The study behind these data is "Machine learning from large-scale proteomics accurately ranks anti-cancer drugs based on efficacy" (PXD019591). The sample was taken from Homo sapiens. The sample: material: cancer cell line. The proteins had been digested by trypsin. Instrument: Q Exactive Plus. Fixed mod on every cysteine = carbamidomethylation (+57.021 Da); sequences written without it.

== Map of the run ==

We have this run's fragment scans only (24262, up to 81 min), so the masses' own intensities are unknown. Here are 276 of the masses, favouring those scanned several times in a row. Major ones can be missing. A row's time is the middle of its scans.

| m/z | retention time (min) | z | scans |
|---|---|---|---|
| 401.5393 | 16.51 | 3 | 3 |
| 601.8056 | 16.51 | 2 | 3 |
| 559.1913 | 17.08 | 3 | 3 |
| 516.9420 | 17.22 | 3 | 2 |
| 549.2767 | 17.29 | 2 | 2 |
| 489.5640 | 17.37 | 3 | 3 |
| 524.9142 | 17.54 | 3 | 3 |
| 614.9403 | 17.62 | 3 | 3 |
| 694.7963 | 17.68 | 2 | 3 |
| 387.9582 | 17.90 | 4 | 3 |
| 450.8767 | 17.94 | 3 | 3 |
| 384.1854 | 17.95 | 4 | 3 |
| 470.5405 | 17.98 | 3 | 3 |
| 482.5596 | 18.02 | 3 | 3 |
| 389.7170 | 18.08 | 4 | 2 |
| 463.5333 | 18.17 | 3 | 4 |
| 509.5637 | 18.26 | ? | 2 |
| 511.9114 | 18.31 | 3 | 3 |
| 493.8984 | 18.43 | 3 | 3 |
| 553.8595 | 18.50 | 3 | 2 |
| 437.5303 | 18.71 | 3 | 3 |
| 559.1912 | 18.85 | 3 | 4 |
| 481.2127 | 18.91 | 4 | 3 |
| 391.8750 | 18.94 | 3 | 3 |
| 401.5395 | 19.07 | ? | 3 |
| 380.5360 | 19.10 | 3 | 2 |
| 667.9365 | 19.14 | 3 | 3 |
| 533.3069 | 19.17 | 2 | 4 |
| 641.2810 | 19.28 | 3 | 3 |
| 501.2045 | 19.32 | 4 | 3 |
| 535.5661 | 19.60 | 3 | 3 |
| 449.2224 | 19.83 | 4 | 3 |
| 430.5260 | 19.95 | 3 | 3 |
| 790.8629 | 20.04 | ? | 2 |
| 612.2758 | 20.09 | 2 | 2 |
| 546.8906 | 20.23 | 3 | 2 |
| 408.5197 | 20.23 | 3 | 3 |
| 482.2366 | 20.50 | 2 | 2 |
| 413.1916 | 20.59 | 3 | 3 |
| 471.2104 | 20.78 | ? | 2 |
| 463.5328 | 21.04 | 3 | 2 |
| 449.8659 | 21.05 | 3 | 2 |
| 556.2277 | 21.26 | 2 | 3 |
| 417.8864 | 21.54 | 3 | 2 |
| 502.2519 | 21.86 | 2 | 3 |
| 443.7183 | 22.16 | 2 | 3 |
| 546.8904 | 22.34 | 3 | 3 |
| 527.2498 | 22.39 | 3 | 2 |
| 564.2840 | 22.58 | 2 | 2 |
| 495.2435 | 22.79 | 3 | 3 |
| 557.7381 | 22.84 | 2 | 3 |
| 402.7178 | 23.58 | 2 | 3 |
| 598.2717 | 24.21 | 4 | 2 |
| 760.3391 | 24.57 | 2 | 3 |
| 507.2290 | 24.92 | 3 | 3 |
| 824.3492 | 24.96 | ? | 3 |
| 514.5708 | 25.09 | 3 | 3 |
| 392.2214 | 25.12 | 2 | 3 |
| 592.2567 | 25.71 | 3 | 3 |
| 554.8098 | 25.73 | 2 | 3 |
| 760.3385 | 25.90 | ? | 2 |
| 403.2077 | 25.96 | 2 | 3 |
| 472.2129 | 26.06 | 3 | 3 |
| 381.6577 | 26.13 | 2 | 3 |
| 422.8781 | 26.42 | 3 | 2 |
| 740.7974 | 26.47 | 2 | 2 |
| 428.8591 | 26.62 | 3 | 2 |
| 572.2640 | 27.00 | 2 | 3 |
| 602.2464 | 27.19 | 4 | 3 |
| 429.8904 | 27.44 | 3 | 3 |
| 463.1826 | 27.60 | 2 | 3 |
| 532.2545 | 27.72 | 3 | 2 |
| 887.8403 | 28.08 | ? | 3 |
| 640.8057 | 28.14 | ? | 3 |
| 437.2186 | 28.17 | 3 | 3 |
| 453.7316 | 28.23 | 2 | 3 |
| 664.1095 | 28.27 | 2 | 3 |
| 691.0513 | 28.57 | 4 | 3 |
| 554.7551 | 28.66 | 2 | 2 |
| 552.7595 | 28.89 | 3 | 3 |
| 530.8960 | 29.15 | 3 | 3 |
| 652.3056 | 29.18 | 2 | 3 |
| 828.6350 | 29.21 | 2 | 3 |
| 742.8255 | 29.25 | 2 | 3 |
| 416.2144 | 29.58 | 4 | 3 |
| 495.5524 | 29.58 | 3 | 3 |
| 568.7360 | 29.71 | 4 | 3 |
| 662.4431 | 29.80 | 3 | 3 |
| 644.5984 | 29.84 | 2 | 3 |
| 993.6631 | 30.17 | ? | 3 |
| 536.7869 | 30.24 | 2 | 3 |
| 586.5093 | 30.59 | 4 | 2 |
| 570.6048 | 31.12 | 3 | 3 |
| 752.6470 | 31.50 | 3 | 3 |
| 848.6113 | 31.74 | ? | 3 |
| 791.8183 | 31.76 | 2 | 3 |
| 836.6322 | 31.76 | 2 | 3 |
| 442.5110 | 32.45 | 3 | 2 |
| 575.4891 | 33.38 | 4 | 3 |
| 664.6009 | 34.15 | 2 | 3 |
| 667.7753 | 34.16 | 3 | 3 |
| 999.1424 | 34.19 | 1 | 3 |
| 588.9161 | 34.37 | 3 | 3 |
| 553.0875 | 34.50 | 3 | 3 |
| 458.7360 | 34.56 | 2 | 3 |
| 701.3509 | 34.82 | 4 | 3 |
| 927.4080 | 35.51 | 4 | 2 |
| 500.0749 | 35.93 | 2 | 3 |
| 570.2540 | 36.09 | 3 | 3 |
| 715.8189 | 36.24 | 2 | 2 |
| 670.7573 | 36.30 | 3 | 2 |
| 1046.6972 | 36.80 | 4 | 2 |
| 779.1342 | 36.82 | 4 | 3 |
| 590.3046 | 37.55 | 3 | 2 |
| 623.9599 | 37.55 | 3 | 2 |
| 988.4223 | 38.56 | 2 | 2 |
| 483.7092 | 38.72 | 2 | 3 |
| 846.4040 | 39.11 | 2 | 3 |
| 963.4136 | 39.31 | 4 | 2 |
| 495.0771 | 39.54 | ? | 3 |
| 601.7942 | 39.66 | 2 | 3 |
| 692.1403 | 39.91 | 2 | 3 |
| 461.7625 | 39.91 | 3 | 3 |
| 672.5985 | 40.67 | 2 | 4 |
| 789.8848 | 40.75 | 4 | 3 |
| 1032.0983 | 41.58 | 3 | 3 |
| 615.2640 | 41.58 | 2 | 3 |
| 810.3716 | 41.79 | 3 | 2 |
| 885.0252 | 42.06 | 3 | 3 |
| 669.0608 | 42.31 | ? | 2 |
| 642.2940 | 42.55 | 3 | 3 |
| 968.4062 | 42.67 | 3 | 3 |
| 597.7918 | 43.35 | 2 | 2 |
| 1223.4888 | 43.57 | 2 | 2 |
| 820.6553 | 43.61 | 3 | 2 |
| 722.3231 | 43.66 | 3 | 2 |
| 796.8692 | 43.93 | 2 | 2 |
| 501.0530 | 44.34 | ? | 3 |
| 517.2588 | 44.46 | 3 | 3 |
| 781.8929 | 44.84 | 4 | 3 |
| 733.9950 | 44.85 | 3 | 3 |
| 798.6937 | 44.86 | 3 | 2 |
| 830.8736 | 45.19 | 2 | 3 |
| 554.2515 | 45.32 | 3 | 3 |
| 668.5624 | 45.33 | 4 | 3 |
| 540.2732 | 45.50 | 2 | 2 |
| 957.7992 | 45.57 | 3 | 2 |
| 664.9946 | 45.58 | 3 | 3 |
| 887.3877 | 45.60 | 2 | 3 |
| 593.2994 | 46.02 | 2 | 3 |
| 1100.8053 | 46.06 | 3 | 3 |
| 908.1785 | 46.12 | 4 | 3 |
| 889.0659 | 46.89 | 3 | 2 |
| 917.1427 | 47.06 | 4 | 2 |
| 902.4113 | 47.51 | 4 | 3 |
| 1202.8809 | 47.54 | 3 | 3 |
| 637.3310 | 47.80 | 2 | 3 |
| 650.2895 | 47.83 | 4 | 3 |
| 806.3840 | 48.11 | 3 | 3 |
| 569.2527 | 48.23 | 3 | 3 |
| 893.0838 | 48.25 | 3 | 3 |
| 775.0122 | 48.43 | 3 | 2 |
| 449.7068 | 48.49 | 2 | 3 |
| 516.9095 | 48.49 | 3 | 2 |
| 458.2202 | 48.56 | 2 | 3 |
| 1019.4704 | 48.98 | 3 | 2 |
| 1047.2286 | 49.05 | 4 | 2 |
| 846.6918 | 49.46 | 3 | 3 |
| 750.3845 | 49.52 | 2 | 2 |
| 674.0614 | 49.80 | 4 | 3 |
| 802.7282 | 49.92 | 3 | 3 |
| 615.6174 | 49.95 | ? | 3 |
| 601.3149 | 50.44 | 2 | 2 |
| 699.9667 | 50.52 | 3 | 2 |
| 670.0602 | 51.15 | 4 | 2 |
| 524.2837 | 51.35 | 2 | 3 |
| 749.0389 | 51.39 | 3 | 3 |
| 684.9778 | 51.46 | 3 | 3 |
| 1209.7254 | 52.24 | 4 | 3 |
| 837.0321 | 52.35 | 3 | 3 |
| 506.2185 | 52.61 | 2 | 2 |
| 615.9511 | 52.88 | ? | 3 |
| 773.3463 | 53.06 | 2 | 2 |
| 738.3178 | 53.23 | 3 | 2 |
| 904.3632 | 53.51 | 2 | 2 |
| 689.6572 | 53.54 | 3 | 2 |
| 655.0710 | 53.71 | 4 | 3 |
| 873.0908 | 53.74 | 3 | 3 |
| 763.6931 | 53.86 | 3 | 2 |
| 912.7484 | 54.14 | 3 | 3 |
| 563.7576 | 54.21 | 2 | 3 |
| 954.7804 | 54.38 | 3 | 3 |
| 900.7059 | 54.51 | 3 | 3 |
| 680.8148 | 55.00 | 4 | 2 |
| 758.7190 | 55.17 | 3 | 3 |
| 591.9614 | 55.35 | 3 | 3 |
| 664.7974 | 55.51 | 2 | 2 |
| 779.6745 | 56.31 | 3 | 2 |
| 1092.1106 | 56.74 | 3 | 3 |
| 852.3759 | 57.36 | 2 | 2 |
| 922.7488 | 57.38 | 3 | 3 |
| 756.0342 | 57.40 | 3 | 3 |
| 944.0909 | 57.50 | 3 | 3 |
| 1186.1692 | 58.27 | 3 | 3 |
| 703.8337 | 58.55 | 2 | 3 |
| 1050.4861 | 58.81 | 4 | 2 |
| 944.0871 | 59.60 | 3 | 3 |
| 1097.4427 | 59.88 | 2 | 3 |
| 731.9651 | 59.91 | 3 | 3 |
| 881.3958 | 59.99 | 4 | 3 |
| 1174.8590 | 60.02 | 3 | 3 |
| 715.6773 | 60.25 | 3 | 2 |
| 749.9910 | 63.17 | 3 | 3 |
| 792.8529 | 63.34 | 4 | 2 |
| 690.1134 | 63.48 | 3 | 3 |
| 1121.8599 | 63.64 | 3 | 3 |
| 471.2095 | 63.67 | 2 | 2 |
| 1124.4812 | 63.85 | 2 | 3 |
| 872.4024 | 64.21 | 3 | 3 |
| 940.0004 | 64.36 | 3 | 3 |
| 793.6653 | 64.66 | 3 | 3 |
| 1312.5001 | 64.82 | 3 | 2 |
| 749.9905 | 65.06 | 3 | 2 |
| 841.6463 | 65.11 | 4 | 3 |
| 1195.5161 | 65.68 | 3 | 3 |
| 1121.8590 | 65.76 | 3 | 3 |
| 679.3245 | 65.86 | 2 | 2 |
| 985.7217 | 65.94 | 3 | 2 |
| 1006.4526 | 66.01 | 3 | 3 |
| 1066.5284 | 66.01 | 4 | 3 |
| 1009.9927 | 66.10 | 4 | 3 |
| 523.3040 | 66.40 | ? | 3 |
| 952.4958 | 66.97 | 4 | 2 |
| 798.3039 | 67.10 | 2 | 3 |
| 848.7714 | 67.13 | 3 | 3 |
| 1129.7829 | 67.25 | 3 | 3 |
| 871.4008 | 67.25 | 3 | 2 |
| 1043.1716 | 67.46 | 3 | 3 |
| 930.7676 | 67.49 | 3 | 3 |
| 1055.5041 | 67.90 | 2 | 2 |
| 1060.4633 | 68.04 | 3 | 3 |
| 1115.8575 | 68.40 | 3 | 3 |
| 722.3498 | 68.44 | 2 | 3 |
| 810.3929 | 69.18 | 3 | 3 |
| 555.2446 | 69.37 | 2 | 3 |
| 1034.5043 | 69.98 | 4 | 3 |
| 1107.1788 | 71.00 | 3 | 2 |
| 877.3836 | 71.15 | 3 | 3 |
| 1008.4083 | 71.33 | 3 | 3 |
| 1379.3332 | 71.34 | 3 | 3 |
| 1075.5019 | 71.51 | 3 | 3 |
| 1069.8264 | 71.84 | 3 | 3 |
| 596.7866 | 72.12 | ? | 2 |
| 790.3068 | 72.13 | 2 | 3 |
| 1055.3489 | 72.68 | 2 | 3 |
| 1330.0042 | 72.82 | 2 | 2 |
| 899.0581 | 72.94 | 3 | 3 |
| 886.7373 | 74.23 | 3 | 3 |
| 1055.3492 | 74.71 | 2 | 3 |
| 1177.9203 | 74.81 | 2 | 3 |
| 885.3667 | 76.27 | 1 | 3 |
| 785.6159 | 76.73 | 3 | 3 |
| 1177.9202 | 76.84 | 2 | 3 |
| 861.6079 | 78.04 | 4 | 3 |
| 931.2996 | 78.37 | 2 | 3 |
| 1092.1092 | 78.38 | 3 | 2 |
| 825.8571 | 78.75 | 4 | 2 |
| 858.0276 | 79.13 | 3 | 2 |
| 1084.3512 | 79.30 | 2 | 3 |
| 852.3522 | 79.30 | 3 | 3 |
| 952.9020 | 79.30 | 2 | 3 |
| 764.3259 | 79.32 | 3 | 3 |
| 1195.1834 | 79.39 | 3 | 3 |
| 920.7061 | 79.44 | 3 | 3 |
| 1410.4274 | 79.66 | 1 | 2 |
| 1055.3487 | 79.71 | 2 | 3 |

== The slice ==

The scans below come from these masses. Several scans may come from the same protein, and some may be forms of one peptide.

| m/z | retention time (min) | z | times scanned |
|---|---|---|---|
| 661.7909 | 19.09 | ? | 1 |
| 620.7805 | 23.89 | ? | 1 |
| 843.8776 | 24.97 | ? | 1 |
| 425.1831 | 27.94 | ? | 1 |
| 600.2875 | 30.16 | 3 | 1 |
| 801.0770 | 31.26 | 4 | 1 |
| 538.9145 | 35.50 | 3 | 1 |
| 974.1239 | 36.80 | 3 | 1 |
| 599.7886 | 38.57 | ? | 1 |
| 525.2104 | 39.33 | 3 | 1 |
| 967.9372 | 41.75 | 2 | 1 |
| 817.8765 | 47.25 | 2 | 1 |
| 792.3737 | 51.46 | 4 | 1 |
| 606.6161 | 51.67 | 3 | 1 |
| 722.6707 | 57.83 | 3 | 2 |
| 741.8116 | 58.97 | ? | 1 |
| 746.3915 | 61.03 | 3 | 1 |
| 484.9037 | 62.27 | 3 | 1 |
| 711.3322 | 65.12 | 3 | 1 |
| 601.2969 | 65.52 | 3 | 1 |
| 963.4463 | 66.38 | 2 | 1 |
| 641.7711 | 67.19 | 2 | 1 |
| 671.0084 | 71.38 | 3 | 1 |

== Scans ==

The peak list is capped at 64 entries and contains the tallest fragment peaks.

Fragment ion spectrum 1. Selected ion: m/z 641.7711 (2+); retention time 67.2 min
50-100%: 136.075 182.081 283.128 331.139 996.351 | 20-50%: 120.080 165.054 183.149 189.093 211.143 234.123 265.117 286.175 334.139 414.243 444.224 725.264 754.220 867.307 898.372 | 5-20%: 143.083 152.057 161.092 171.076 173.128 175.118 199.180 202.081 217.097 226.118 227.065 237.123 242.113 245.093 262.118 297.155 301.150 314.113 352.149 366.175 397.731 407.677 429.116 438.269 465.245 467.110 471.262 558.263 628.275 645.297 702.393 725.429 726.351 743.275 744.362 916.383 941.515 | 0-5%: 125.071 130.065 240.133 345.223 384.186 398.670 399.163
Best candidate: NFS[Phospho]INSVASTY (very strong, 99%)
Assignments:
imm F 120.080
imm Y 136.075
y1 182.081
NS internal 202.081
a2 234.123
b2-NH3 245.093
b2 262.118
y2-H2O 265.117
y2 283.128
NSV internal 301.150
b3-H3PO4 331.139
y3-H2O 352.149
b3 429.116
b4-H3PO4 444.224
b5-H3PO4 558.263
b6-H3PO4 645.297
b6-H2O 725.264
b6 743.275
b7-H3PO4 744.362

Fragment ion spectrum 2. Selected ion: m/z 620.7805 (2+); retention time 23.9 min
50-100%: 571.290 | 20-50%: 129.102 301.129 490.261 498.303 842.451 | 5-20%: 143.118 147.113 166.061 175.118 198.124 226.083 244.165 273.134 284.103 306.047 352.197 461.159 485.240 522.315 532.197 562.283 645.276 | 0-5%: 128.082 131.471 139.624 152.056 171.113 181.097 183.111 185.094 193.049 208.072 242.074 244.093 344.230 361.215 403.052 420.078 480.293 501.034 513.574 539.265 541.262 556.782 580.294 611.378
Best candidate: YHCAIPGS[Phospho]KK (very strong, 99%)
Assignments:
y1-H2O 129.102
y1 147.113
a2 273.134
b2 301.129
y3-H3PO4 344.230
b3 461.159
y9-H3PO4^2 490.261
y5-H3PO4 498.303
b4 532.197
b5 645.276
y8-H3PO4 842.451

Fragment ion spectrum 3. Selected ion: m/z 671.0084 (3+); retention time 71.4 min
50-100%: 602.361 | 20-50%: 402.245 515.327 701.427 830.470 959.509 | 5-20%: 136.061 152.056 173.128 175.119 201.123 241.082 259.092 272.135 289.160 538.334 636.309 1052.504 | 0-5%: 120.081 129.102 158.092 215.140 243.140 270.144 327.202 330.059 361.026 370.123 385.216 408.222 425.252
Best candidate: KNS[Phospho]LISSLEEEVSILNR (strong, 95%)
Assignments:
y1-NH3 158.092
IS-CO internal 173.128
y1 175.119
IS internal 201.123
EE-H2O internal 241.082
EE internal 259.092
y2-NH3 272.135
y2 289.160
y3-NH3 385.216
y3 402.245
b4-H3PO4 425.252
y4 515.327
b5-H3PO4 538.334
y5 602.361
b5 636.309
y6 701.427
y7 830.470
y8 959.509
b9 1052.504

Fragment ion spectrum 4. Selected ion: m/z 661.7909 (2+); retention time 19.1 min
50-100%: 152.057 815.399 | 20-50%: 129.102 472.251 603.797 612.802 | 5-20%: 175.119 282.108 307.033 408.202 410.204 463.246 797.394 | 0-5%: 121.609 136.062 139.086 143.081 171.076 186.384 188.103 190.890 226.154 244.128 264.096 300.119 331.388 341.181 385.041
Best candidate: KPSGDSQPSS[Phospho]PR (very weak, 35%) or KPSGDS[Phospho]QPSSPR (very weak, 30%) or KPSGDSQPS[Phospho]SPR (very weak, 15%) or KPS[Phospho]GDSQPSSPR (very weak, 10%)
The fragments leave the site open.
Assignments (best match):
y1 175.119
b2 226.154
prec-H3PO4^2 612.802
b8 797.394

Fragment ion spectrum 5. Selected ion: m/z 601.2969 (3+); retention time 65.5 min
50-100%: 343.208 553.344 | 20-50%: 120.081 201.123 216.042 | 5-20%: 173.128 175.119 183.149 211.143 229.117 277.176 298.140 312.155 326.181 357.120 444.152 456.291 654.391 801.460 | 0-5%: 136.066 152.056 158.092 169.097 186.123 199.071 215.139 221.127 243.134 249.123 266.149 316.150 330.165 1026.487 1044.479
Best candidate: VESLESLY[Phospho]FTPIPAR (moderate, 80%) or VESLES[Phospho]LYFTPIPAR (very weak, 15%)
The fragments leave the site open.
Assignments (best match):
imm F 120.081
y1-NH3 158.092
PA internal 169.097
y1 175.119
PI-CO internal 183.149
a2 201.123
PI internal 211.143
LE-CO internal 215.139
imm Y(ph) 216.042
FT-CO internal 221.127
b2 229.117
LE internal 243.134
FT internal 249.123
y5^2 277.176
b3-H2O 298.140
ESL-H2O internal 312.155
b3 316.150
y3-NH3 326.181
ESL internal 330.165
y3 343.208
LY[Phospho] internal 357.120
SLY[Phospho] internal 444.152
y4 456.291
y5 553.344
y6 654.391
y7 801.460
y8-H2O 1026.487
y8 1044.479

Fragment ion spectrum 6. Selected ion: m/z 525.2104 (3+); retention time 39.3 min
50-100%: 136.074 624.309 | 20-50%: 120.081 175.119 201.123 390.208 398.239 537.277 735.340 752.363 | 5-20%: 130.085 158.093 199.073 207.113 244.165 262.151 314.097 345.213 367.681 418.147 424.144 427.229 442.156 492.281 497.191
Best candidate: S[Phospho]SSESYTQSFQSR (very weak, 25%) or SS[Phospho]SESYTQSFQSR (very weak, 25%) or SSSES[Phospho]YTQSFQSR (very weak, 20%) or SSS[Phospho]ESYTQSFQSR (very weak, 20%)
The fragments leave the site open.
Assignments (best match):
imm F 120.081
imm Y 136.074
y1-NH3 158.093
y1 175.119
y2 262.151
y6-H2O^2 367.681
y3 390.208
y4 537.277
y5 624.309
y6-NH3 735.340
y6 752.363

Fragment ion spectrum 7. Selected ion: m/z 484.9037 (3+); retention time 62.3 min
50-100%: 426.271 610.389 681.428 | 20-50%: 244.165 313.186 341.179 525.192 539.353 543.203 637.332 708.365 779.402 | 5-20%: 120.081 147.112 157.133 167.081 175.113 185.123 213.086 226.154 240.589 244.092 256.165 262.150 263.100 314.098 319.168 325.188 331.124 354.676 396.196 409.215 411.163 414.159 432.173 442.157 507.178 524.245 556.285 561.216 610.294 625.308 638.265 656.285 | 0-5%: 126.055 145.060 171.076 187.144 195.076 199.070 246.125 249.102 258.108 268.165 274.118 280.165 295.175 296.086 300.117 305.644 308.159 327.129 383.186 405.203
Best candidate: ESDQTLAALLS[Phospho]PK (very strong, 99%)
Assignments:
y1 147.112
b2-H2O 199.070
y2-H2O 226.154
DQ internal 244.092
y2 244.165
LAA internal 256.165
y3-H3PO4 313.186
b3-H2O 314.098
y5^2 319.168
SDQ internal 331.124
y3 411.163
y4-H3PO4 426.271
SDQT internal 432.173
b4-H2O 442.157
y4 524.245
y5-H3PO4 539.353
b5-H2O 543.203
b5 561.216
y11-NH3^2 610.294
y6-H3PO4 610.389
y5 637.332
b6-H2O 656.285
y7-H3PO4 681.428
y6 708.365
y7 779.402

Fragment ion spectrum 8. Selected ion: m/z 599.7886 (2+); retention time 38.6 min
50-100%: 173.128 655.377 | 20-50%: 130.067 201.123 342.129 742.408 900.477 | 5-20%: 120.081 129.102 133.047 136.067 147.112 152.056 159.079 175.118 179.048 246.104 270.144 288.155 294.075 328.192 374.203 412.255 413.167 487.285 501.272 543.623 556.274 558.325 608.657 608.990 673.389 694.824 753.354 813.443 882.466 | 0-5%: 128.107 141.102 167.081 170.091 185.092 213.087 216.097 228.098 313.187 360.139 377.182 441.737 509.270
Best candidate: SLSASPALGS[Phospho]TK (moderate, 70%) or SLSASPALGST[Phospho]K (very weak, 30%)
The fragments leave the site open.
Assignments (best match):
y1-H2O 129.102
y1 147.112
SP-H2O internal 167.081
a2 173.128
SP internal 185.092
b2 201.123
b3-H2O 270.144
b3 288.155
y7-H3PO4^2 328.192
y4-H3PO4 374.203
y7^2 377.182
y5-H3PO4 487.285
y11^2 556.274
y6-H3PO4 558.325
y7-H3PO4 655.377
y8-H3PO4 742.408
y7 753.354
y9-H3PO4 813.443
y10-H3PO4 900.477

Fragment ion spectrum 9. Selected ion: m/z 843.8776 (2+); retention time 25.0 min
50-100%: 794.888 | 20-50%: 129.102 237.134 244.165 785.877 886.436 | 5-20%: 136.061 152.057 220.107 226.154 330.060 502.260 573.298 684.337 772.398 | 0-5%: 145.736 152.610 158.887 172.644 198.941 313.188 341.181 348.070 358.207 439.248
Best candidate: KTES[Phospho]FQNAQAGSNPK (weak, 50%) or KT[Phospho]ESFQNAQAGSNPK (very weak, 35%)
The fragments leave the site open.
Assignments (best match):
y1-H2O 129.102
y2-H2O 226.154
y2 244.165
b3-H2O 341.181
y3 358.207
y5 502.260
y6 573.298
y8 772.398
prec-H3PO4^2 794.888
y9 886.436

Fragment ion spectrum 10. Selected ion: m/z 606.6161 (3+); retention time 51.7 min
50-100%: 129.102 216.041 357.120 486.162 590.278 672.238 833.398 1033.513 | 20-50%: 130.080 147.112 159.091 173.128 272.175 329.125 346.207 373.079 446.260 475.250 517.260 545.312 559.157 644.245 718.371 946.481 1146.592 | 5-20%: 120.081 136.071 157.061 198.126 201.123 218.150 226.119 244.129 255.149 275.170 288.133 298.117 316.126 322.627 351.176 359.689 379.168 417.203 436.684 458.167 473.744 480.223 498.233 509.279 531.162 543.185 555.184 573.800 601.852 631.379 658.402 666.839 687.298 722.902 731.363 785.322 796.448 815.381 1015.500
Best candidate: LY[Phospho]EWISIDKDEAGAK (very strong, 99%)
Assignments:
y1-H2O 129.102
y1 147.112
imm W 159.091
y2-NH3 201.123
imm Y(ph) 216.041
y2 218.150
DK internal 244.129
y3 275.170
EW-CO internal 288.133
EW-H2O internal 298.117
EW internal 316.126
a2 329.125
y4 346.207
y7-NH3^2 351.176
b2 357.120
y7^2 359.689
Y[Phospho]E internal 373.079
y8^2 417.203
a3 458.167
y9^2 473.744
y5 475.250
b3 486.162
y10^2 517.260
Y[Phospho]EW internal 559.157
y11^2 573.800
y6 590.278
a4 644.245
y12^2 666.839
b4 672.238
y7 718.371
y13^2 731.363
b5 785.322
y8-H2O 815.381
y8 833.398
y9 946.481
y10-H2O 1015.500
y10 1033.513
y11 1146.592

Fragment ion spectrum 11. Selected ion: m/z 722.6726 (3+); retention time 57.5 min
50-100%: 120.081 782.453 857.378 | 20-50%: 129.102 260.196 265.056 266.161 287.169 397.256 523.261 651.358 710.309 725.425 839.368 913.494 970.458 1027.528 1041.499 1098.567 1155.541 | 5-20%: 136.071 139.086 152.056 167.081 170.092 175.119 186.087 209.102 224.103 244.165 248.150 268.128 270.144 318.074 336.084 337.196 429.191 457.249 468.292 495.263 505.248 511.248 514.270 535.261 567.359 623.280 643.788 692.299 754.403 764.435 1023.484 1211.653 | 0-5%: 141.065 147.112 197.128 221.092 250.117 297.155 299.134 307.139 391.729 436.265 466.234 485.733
Best candidate: S[Phospho]PTGPSNSFLANMGGTVAHKI (very strong, 98%)
Assignments:
imm F 120.081
b2-H3PO4 167.081
AN internal 186.087
AH internal 209.102
y2 260.196
b2 265.056
HK internal 266.161
b3-H3PO4 268.128
PSN internal 299.134
AHK internal 337.196
y8^2 391.729
y3 397.256
VAHK internal 436.265
y9^2 457.249
y4 468.292
y10^2 514.270
y5 567.359
b7-H3PO4 623.280
b8-H3PO4 710.309
y7 725.425
y8-H2O 764.435
y8 782.453
b9-H3PO4 857.378
y9 913.494
b10-H3PO4 970.458
y10 1027.528
b11-H3PO4 1041.499
y11 1098.567
b12-H3PO4 1155.541
y12 1211.653

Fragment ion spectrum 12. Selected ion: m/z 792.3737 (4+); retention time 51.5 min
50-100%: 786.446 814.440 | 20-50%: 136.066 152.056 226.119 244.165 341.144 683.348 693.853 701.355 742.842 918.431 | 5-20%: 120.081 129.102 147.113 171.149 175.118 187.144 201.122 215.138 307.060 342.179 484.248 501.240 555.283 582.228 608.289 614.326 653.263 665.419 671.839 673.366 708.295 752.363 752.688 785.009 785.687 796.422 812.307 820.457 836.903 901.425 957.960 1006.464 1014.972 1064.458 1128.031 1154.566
Best candidate: RSQELSLPQDLEDTQLSDKGCLAGGGS[Phospho]PK (strong, 90%)
Assignments:
y1-H2O 129.102
y1 147.113
LS internal 201.122
PQ internal 226.119
y2 244.165
PQD internal 341.144
b6-H2O^2 342.179
y6-H3PO4 484.248
b4 501.240
y7-H3PO4 555.283
y6 582.228
y13-H3PO4^2 608.289
b5 614.326
y7 653.263
b6-H2O 683.348
b6 701.355
y22^3 785.009
a7 786.446
b7-H2O 796.422
b7 814.440
y17-H3PO4^2 836.903
y18-H3PO4^2 901.425
y19-H3PO4^2 957.960
y20^2 1064.458
y22-H3PO4^2 1128.031
b10 1154.566

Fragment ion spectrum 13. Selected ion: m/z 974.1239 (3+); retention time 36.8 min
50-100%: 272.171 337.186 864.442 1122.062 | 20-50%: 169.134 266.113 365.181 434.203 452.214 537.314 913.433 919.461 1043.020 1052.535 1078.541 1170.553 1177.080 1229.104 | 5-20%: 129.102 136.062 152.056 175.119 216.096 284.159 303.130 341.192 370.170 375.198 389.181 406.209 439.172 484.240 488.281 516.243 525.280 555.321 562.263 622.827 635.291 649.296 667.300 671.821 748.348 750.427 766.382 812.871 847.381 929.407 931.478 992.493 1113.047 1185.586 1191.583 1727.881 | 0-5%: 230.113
Best candidate: [Gln->pyro-Glu]-QGPVSQSATQQPVTADKQQGHEPVS[Phospho]PR (very strong, 99%)
Assignments:
y1 175.119
SQ internal 216.096
TQ internal 230.113
b3 266.113
y2 272.171
PVS internal 284.159
SQS internal 303.130
a4 337.186
y3-H3PO4 341.192
b4 365.181
b5-H2O 434.203
y3 439.172
b5 452.214
PVTAD internal 484.240
y5-H3PO4 537.314
b6-H2O 562.263
y11-H3PO4^2 622.827
y5 635.291
b7-H2O 649.296
b7 667.300
y11^2 671.821
y14-H3PO4^2 766.382
y16-H3PO4^2 864.442
y16^2 913.433
y18-H3PO4^2 992.493
y19-H3PO4^2 1043.020
y20-H3PO4^2 1078.541
y21-H3PO4^2 1122.062
y16-H3PO4 1727.881

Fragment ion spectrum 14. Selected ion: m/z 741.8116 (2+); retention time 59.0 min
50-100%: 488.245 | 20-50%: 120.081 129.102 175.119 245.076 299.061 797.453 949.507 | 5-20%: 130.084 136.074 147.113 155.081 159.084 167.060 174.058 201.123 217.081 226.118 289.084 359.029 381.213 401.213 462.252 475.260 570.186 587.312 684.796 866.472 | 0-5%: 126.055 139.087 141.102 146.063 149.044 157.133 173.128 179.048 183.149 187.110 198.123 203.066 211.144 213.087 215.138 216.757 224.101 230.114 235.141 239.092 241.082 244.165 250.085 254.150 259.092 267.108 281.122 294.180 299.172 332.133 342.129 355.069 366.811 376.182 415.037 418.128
Best candidate: [Acetyl]-MDETS[Phospho]PLVSPER (very strong, 98%)
Assignments:
a1 146.063
b1 174.058
y1 175.119
b2 289.084
y3 401.213
b3 418.128
y4 488.245
y5 587.312
y7 797.453
y8-H3PO4 866.472

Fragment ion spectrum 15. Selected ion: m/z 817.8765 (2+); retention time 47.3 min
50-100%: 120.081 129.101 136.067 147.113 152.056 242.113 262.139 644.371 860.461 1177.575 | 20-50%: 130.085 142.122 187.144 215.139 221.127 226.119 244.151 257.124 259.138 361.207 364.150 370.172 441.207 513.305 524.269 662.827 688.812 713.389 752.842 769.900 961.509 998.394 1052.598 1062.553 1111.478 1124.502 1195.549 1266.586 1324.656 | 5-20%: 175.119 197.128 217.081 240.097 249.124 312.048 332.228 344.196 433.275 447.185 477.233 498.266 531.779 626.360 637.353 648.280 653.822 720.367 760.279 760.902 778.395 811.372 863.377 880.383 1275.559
Best candidate: [Acetyl]-AQQAADKY[Phospho]LYVDK (very strong, 99%)
Assignments:
y1-H2O 129.101
y1-NH3 130.085
y1 147.113
b2 242.113
y2 262.139
y3 361.207
b3 370.172
b4 441.207
y4 524.269
y5 637.353
KY[Phospho]LY internal 648.280
y11-NH3^2 688.812
y12-NH3^2 752.842
y6 880.383
b8 998.394
b9 1111.478

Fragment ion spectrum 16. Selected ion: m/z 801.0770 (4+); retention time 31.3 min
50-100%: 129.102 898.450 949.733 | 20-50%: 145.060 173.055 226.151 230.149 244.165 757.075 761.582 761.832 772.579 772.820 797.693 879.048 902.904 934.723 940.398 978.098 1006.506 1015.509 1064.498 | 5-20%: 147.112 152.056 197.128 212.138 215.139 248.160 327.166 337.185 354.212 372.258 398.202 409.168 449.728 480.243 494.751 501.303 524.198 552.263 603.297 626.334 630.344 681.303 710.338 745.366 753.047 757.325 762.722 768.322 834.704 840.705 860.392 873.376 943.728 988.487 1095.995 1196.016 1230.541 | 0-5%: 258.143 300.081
Best candidate: no confident match

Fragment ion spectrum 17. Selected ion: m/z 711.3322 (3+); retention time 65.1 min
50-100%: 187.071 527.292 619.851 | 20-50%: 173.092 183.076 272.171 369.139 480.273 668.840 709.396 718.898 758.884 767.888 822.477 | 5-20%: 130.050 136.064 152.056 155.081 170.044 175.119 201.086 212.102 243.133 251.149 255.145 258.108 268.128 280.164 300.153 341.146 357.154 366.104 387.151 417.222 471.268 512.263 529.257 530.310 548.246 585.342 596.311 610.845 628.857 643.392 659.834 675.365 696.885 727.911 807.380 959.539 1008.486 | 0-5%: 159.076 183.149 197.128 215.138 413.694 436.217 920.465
Best candidate: EAGELPTS[Phospho]PLHLLS[Phospho]PGTPR (strong, 90%) or EAGELPT[Phospho]SPLHLLS[Phospho]PGTPR (very weak, 10%)
The fragments leave the site open.
Assignments (best match):
PG internal 155.081
GT internal 159.076
a2 173.092
y1 175.119
b2-H2O 183.076
GE internal 187.071
b2 201.086
EL-CO internal 215.138
EL internal 243.133
LH internal 251.149
y2-NH3 255.145
b3 258.108
y2 272.171
GEL internal 300.153
PTS[Phospho] internal 366.104
b4-H2O 369.139
b4 387.151
y9-H3PO4^2 480.273
y5 527.292
y9^2 529.257
y11-H3PO4^2 585.342
y6-H3PO4 596.311
y12-H3PO4^2 668.840
y7-H3PO4 709.396
y14-H3PO4^2 767.888
y7 807.380
y8-H3PO4 822.477
y8 920.465
y9-H3PO4 959.539

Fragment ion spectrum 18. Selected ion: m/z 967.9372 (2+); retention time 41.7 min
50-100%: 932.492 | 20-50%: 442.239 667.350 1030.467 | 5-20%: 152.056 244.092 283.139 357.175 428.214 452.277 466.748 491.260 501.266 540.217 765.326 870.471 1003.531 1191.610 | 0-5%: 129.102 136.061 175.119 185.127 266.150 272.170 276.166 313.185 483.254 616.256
Best candidate: ALQDMSSTAPPAPQPS[Phospho]TR (strong, 95%) or ALQDMSSTAPPAPQPST[Phospho]R (very weak, 5%)
The fragments leave the site open.
Assignments (best match):
y1 175.119
b2 185.127
QD internal 244.092
APP internal 266.150
y2 276.166
b3 313.185
LQD internal 357.175
b4 428.214
y4-H3PO4 442.239
y9-H3PO4^2 466.748
PPAPQ internal 491.260
y4 540.217
y6-H3PO4 667.350
y6 765.326
y9-H3PO4 932.492
y10-H3PO4 1003.531
y9 1030.467
y12-H3PO4 1191.610

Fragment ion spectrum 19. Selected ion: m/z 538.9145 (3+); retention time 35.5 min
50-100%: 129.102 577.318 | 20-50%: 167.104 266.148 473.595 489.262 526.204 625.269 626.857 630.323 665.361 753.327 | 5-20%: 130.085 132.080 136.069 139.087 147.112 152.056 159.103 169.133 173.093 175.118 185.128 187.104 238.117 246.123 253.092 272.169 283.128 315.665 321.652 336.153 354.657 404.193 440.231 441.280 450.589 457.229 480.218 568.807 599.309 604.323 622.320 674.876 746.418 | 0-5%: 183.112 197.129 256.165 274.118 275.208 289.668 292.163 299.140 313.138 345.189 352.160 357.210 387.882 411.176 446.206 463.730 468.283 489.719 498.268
Best candidate: SWHDVQVSS[Phospho]AYKK (moderate, 75%) or SWHDVQVS[Phospho]SAYKK (very weak, 20%)
The fragments leave the site open.
Assignments (best match):
y1-H2O 129.102
y1-NH3 130.085
y1 147.112
a2 246.123
b2 274.118
y2 275.208
y5-H3PO4^2 289.668
b5^2 313.138
HDV internal 352.160
b3 411.176
HDVQ internal 480.218
b4 526.204
y11-H3PO4^2 622.320
b5 625.269
y6-H3PO4 665.361
b6 753.327

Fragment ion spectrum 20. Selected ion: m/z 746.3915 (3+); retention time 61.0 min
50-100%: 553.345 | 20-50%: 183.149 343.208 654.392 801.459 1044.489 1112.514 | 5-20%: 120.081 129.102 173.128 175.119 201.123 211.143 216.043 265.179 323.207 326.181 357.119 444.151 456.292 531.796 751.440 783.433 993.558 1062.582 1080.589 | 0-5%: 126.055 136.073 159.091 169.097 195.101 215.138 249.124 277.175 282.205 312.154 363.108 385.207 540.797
Best candidate: LPPKVESLESLY[Phospho]FTPIPAR (very strong, 98%)
Assignments:
imm F 120.081
imm Y 136.073
PA internal 169.097
SL-CO internal 173.128
y1 175.119
a2 183.149
SL internal 201.123
b2 211.143
imm Y(ph) 216.043
FT internal 249.124
y5^2 277.175
PPK internal 323.207
y3-NH3 326.181
y3 343.208
LY[Phospho] internal 357.119
SLY[Phospho] internal 444.151
y4 456.292
b10-H2O^2 531.796
b10^2 540.797
y5 553.345
y6 654.392
b7 751.440
y7 801.459
b9 993.558
y8 1044.489
b10-H2O 1062.582
b10 1080.589

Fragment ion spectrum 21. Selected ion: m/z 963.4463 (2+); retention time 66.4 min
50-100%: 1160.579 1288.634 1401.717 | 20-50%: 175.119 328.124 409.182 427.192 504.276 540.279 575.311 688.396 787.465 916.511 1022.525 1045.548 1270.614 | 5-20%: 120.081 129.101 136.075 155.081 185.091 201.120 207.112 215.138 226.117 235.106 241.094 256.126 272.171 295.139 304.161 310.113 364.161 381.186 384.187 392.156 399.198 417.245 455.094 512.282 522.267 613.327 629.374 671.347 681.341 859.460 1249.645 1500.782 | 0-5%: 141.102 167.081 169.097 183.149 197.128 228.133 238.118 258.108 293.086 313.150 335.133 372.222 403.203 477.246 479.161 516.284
Best candidate: GGSGS[Phospho]VLQDEEVLASLER (moderate, 75%) or GGS[Phospho]GSVLQDEEVLASLER (very weak, 25%)
The fragments leave the site open.
Assignments (best match):
y1 175.119
b4-H2O 241.094
y2 304.161
b5-H3PO4 328.124
y3 417.245
b6-H3PO4 427.192
y4 504.276
b7-H3PO4 540.279
y5 575.311
y6 688.396
y7 787.465
y8 916.511
y9 1045.548
y10 1160.579
y11-H2O 1270.614
y11 1288.634
y12 1401.717
y13 1500.782

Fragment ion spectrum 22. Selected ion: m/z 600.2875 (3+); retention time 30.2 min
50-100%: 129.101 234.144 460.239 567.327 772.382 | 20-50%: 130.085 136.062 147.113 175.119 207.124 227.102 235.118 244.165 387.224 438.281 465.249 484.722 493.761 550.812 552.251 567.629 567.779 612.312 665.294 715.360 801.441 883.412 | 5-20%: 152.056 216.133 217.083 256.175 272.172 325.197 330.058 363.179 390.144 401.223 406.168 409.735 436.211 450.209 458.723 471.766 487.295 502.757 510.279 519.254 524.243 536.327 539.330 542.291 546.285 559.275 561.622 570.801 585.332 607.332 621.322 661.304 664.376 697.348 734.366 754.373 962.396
Best candidate: RVS[Phospho]LEPHQGPGTPESK (very strong, 99%)
Assignments:
y1-H2O 129.101
y1-NH3 130.085
y1 147.113
PH-CO internal 207.124
y2-H2O 216.133
ES internal 217.083
EP internal 227.102
y2 234.144
PH internal 235.118
b2 256.175
b3-H3PO4 325.197
PHQ internal 363.179
b7-H3PO4^2 401.223
b4-H3PO4 438.281
b7^2 450.209
y4 460.239
b8-H3PO4^2 465.249
b9-H3PO4^2 493.761
y10^2 519.254
b10-H3PO4^2 542.291
b5-H3PO4 567.327
prec-H3PO4^3 567.629
y11^2 567.779
b11-H3PO4^2 570.801
b12-H3PO4^2 621.322
b12-H2O^2 661.304
b6-H3PO4 664.376
b5 665.294
y7-H2O 697.348
y7 715.360
b14-H3PO4^2 734.366
y8-H2O 754.373
y8 772.382
b7-H3PO4 801.441
y9-NH3 883.412

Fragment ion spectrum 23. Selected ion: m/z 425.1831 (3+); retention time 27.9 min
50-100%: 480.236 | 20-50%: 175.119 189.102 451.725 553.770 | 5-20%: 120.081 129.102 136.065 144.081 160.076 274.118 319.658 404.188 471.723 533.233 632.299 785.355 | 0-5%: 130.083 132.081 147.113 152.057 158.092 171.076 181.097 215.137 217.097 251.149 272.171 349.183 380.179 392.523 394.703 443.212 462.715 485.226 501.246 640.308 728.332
Best candidate: S[Phospho]FGNRVENDR (very strong, 99%)
Assignments:
imm F 120.081
y1-NH3 158.092
y1 175.119
b2-H3PO4 217.097
b3-H3PO4 274.118
prec-H3PO4^3 392.523
y6^2 394.703
y3 404.188
y7-NH3^2 443.212
y7^2 451.725
y8-NH3^2 471.723
y8^2 480.236
y4 533.233
y9^2 553.770
y5 632.299

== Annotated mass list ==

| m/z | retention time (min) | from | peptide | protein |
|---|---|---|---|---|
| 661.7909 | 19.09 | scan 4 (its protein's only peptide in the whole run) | KPSGDSQPSS[Phospho]PR (site uncertain) | ARHGAP39 (rests on one peptide) |
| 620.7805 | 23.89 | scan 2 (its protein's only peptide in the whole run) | YHCAIPGS[Phospho]KK | VPS13C (rests on one peptide) |
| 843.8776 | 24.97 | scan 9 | KTES[Phospho]FQNAQAGSNPK (site uncertain) | AKAP1 |
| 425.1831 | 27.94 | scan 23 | S[Phospho]FGNRVENDR | SCAF4 |
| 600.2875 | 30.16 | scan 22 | RVS[Phospho]LEPHQGPGTPESK | NUMA1 |
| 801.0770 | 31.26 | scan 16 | no label | - |
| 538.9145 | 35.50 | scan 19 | SWHDVQVSS[Phospho]AYKK (site uncertain) | TPD52L2 (or a close relative) |
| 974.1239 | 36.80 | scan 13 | [Gln->pyro-Glu]-QGPVSQSATQQPVTADKQQGHEPVS[Phospho]PR | WAC |
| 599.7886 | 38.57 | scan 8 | SLSASPALGS[Phospho]TK (site uncertain) | NADK |
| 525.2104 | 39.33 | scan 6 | S[Phospho]SSESYTQSFQSR (site uncertain) | PI4K2A |
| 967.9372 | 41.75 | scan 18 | ALQDMSSTAPPAPQPS[Phospho]TR (site uncertain) | INPPL1 |
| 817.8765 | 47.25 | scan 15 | [Acetyl]-AQQAADKY[Phospho]LYVDK | MYH9 |
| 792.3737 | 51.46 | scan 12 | RSQELSLPQDLEDTQLSDKGCLAGGGS[Phospho]PK | CARD9 |
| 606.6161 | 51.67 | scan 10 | LY[Phospho]EWISIDKDEAGAK | INPPL1 |
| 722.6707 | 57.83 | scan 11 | S[Phospho]PTGPSNSFLANMGGTVAHKI | RBM17 |
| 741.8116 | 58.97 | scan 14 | [Acetyl]-MDETS[Phospho]PLVSPER | PI4K2A |
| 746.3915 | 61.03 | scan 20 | LPPKVESLESLY[Phospho]FTPIPAR | NUMA1 |
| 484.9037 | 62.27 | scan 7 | ESDQTLAALLS[Phospho]PK | SON |
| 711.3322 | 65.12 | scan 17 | EAGELPTS[Phospho]PLHLLS[Phospho]PGTPR (site uncertain) | L3MBTL2 |
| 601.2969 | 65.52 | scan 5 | VESLESLY[Phospho]FTPIPAR (site uncertain) | NUMA1 |
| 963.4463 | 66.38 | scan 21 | GGSGS[Phospho]VLQDEEVLASLER (site uncertain) | UBAP1 |
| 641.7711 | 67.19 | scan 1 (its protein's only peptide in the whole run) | NFS[Phospho]INSVASTY | PRC1 (rests on one peptide) |
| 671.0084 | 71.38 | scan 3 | KNS[Phospho]LISSLEEEVSILNR | NUMA1 |

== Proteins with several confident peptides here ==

- Scans 3, 5, 20 and 22: 4 peptides of Nuclear mitotic apparatus protein 1 (NUMA1, Q14980). These scans cover residues 1223-1239, 1763-1781 and 1989-2004 of its 2115 residues.
- Scans 6 and 14: 2 peptides of Phosphatidylinositol 4-kinase type 2-alpha (PI4K2A, Q9BTU6). These scans cover residues 1-12 and 460-472 of its 479 residues.
- Scans 10 and 18: 2 peptides of Phosphatidylinositol 3,4,5-trisphosphate 5-phosphatase 2 (INPPL1, O15357). These scans cover residues 285-302 and 885-899 of its 1258 residues.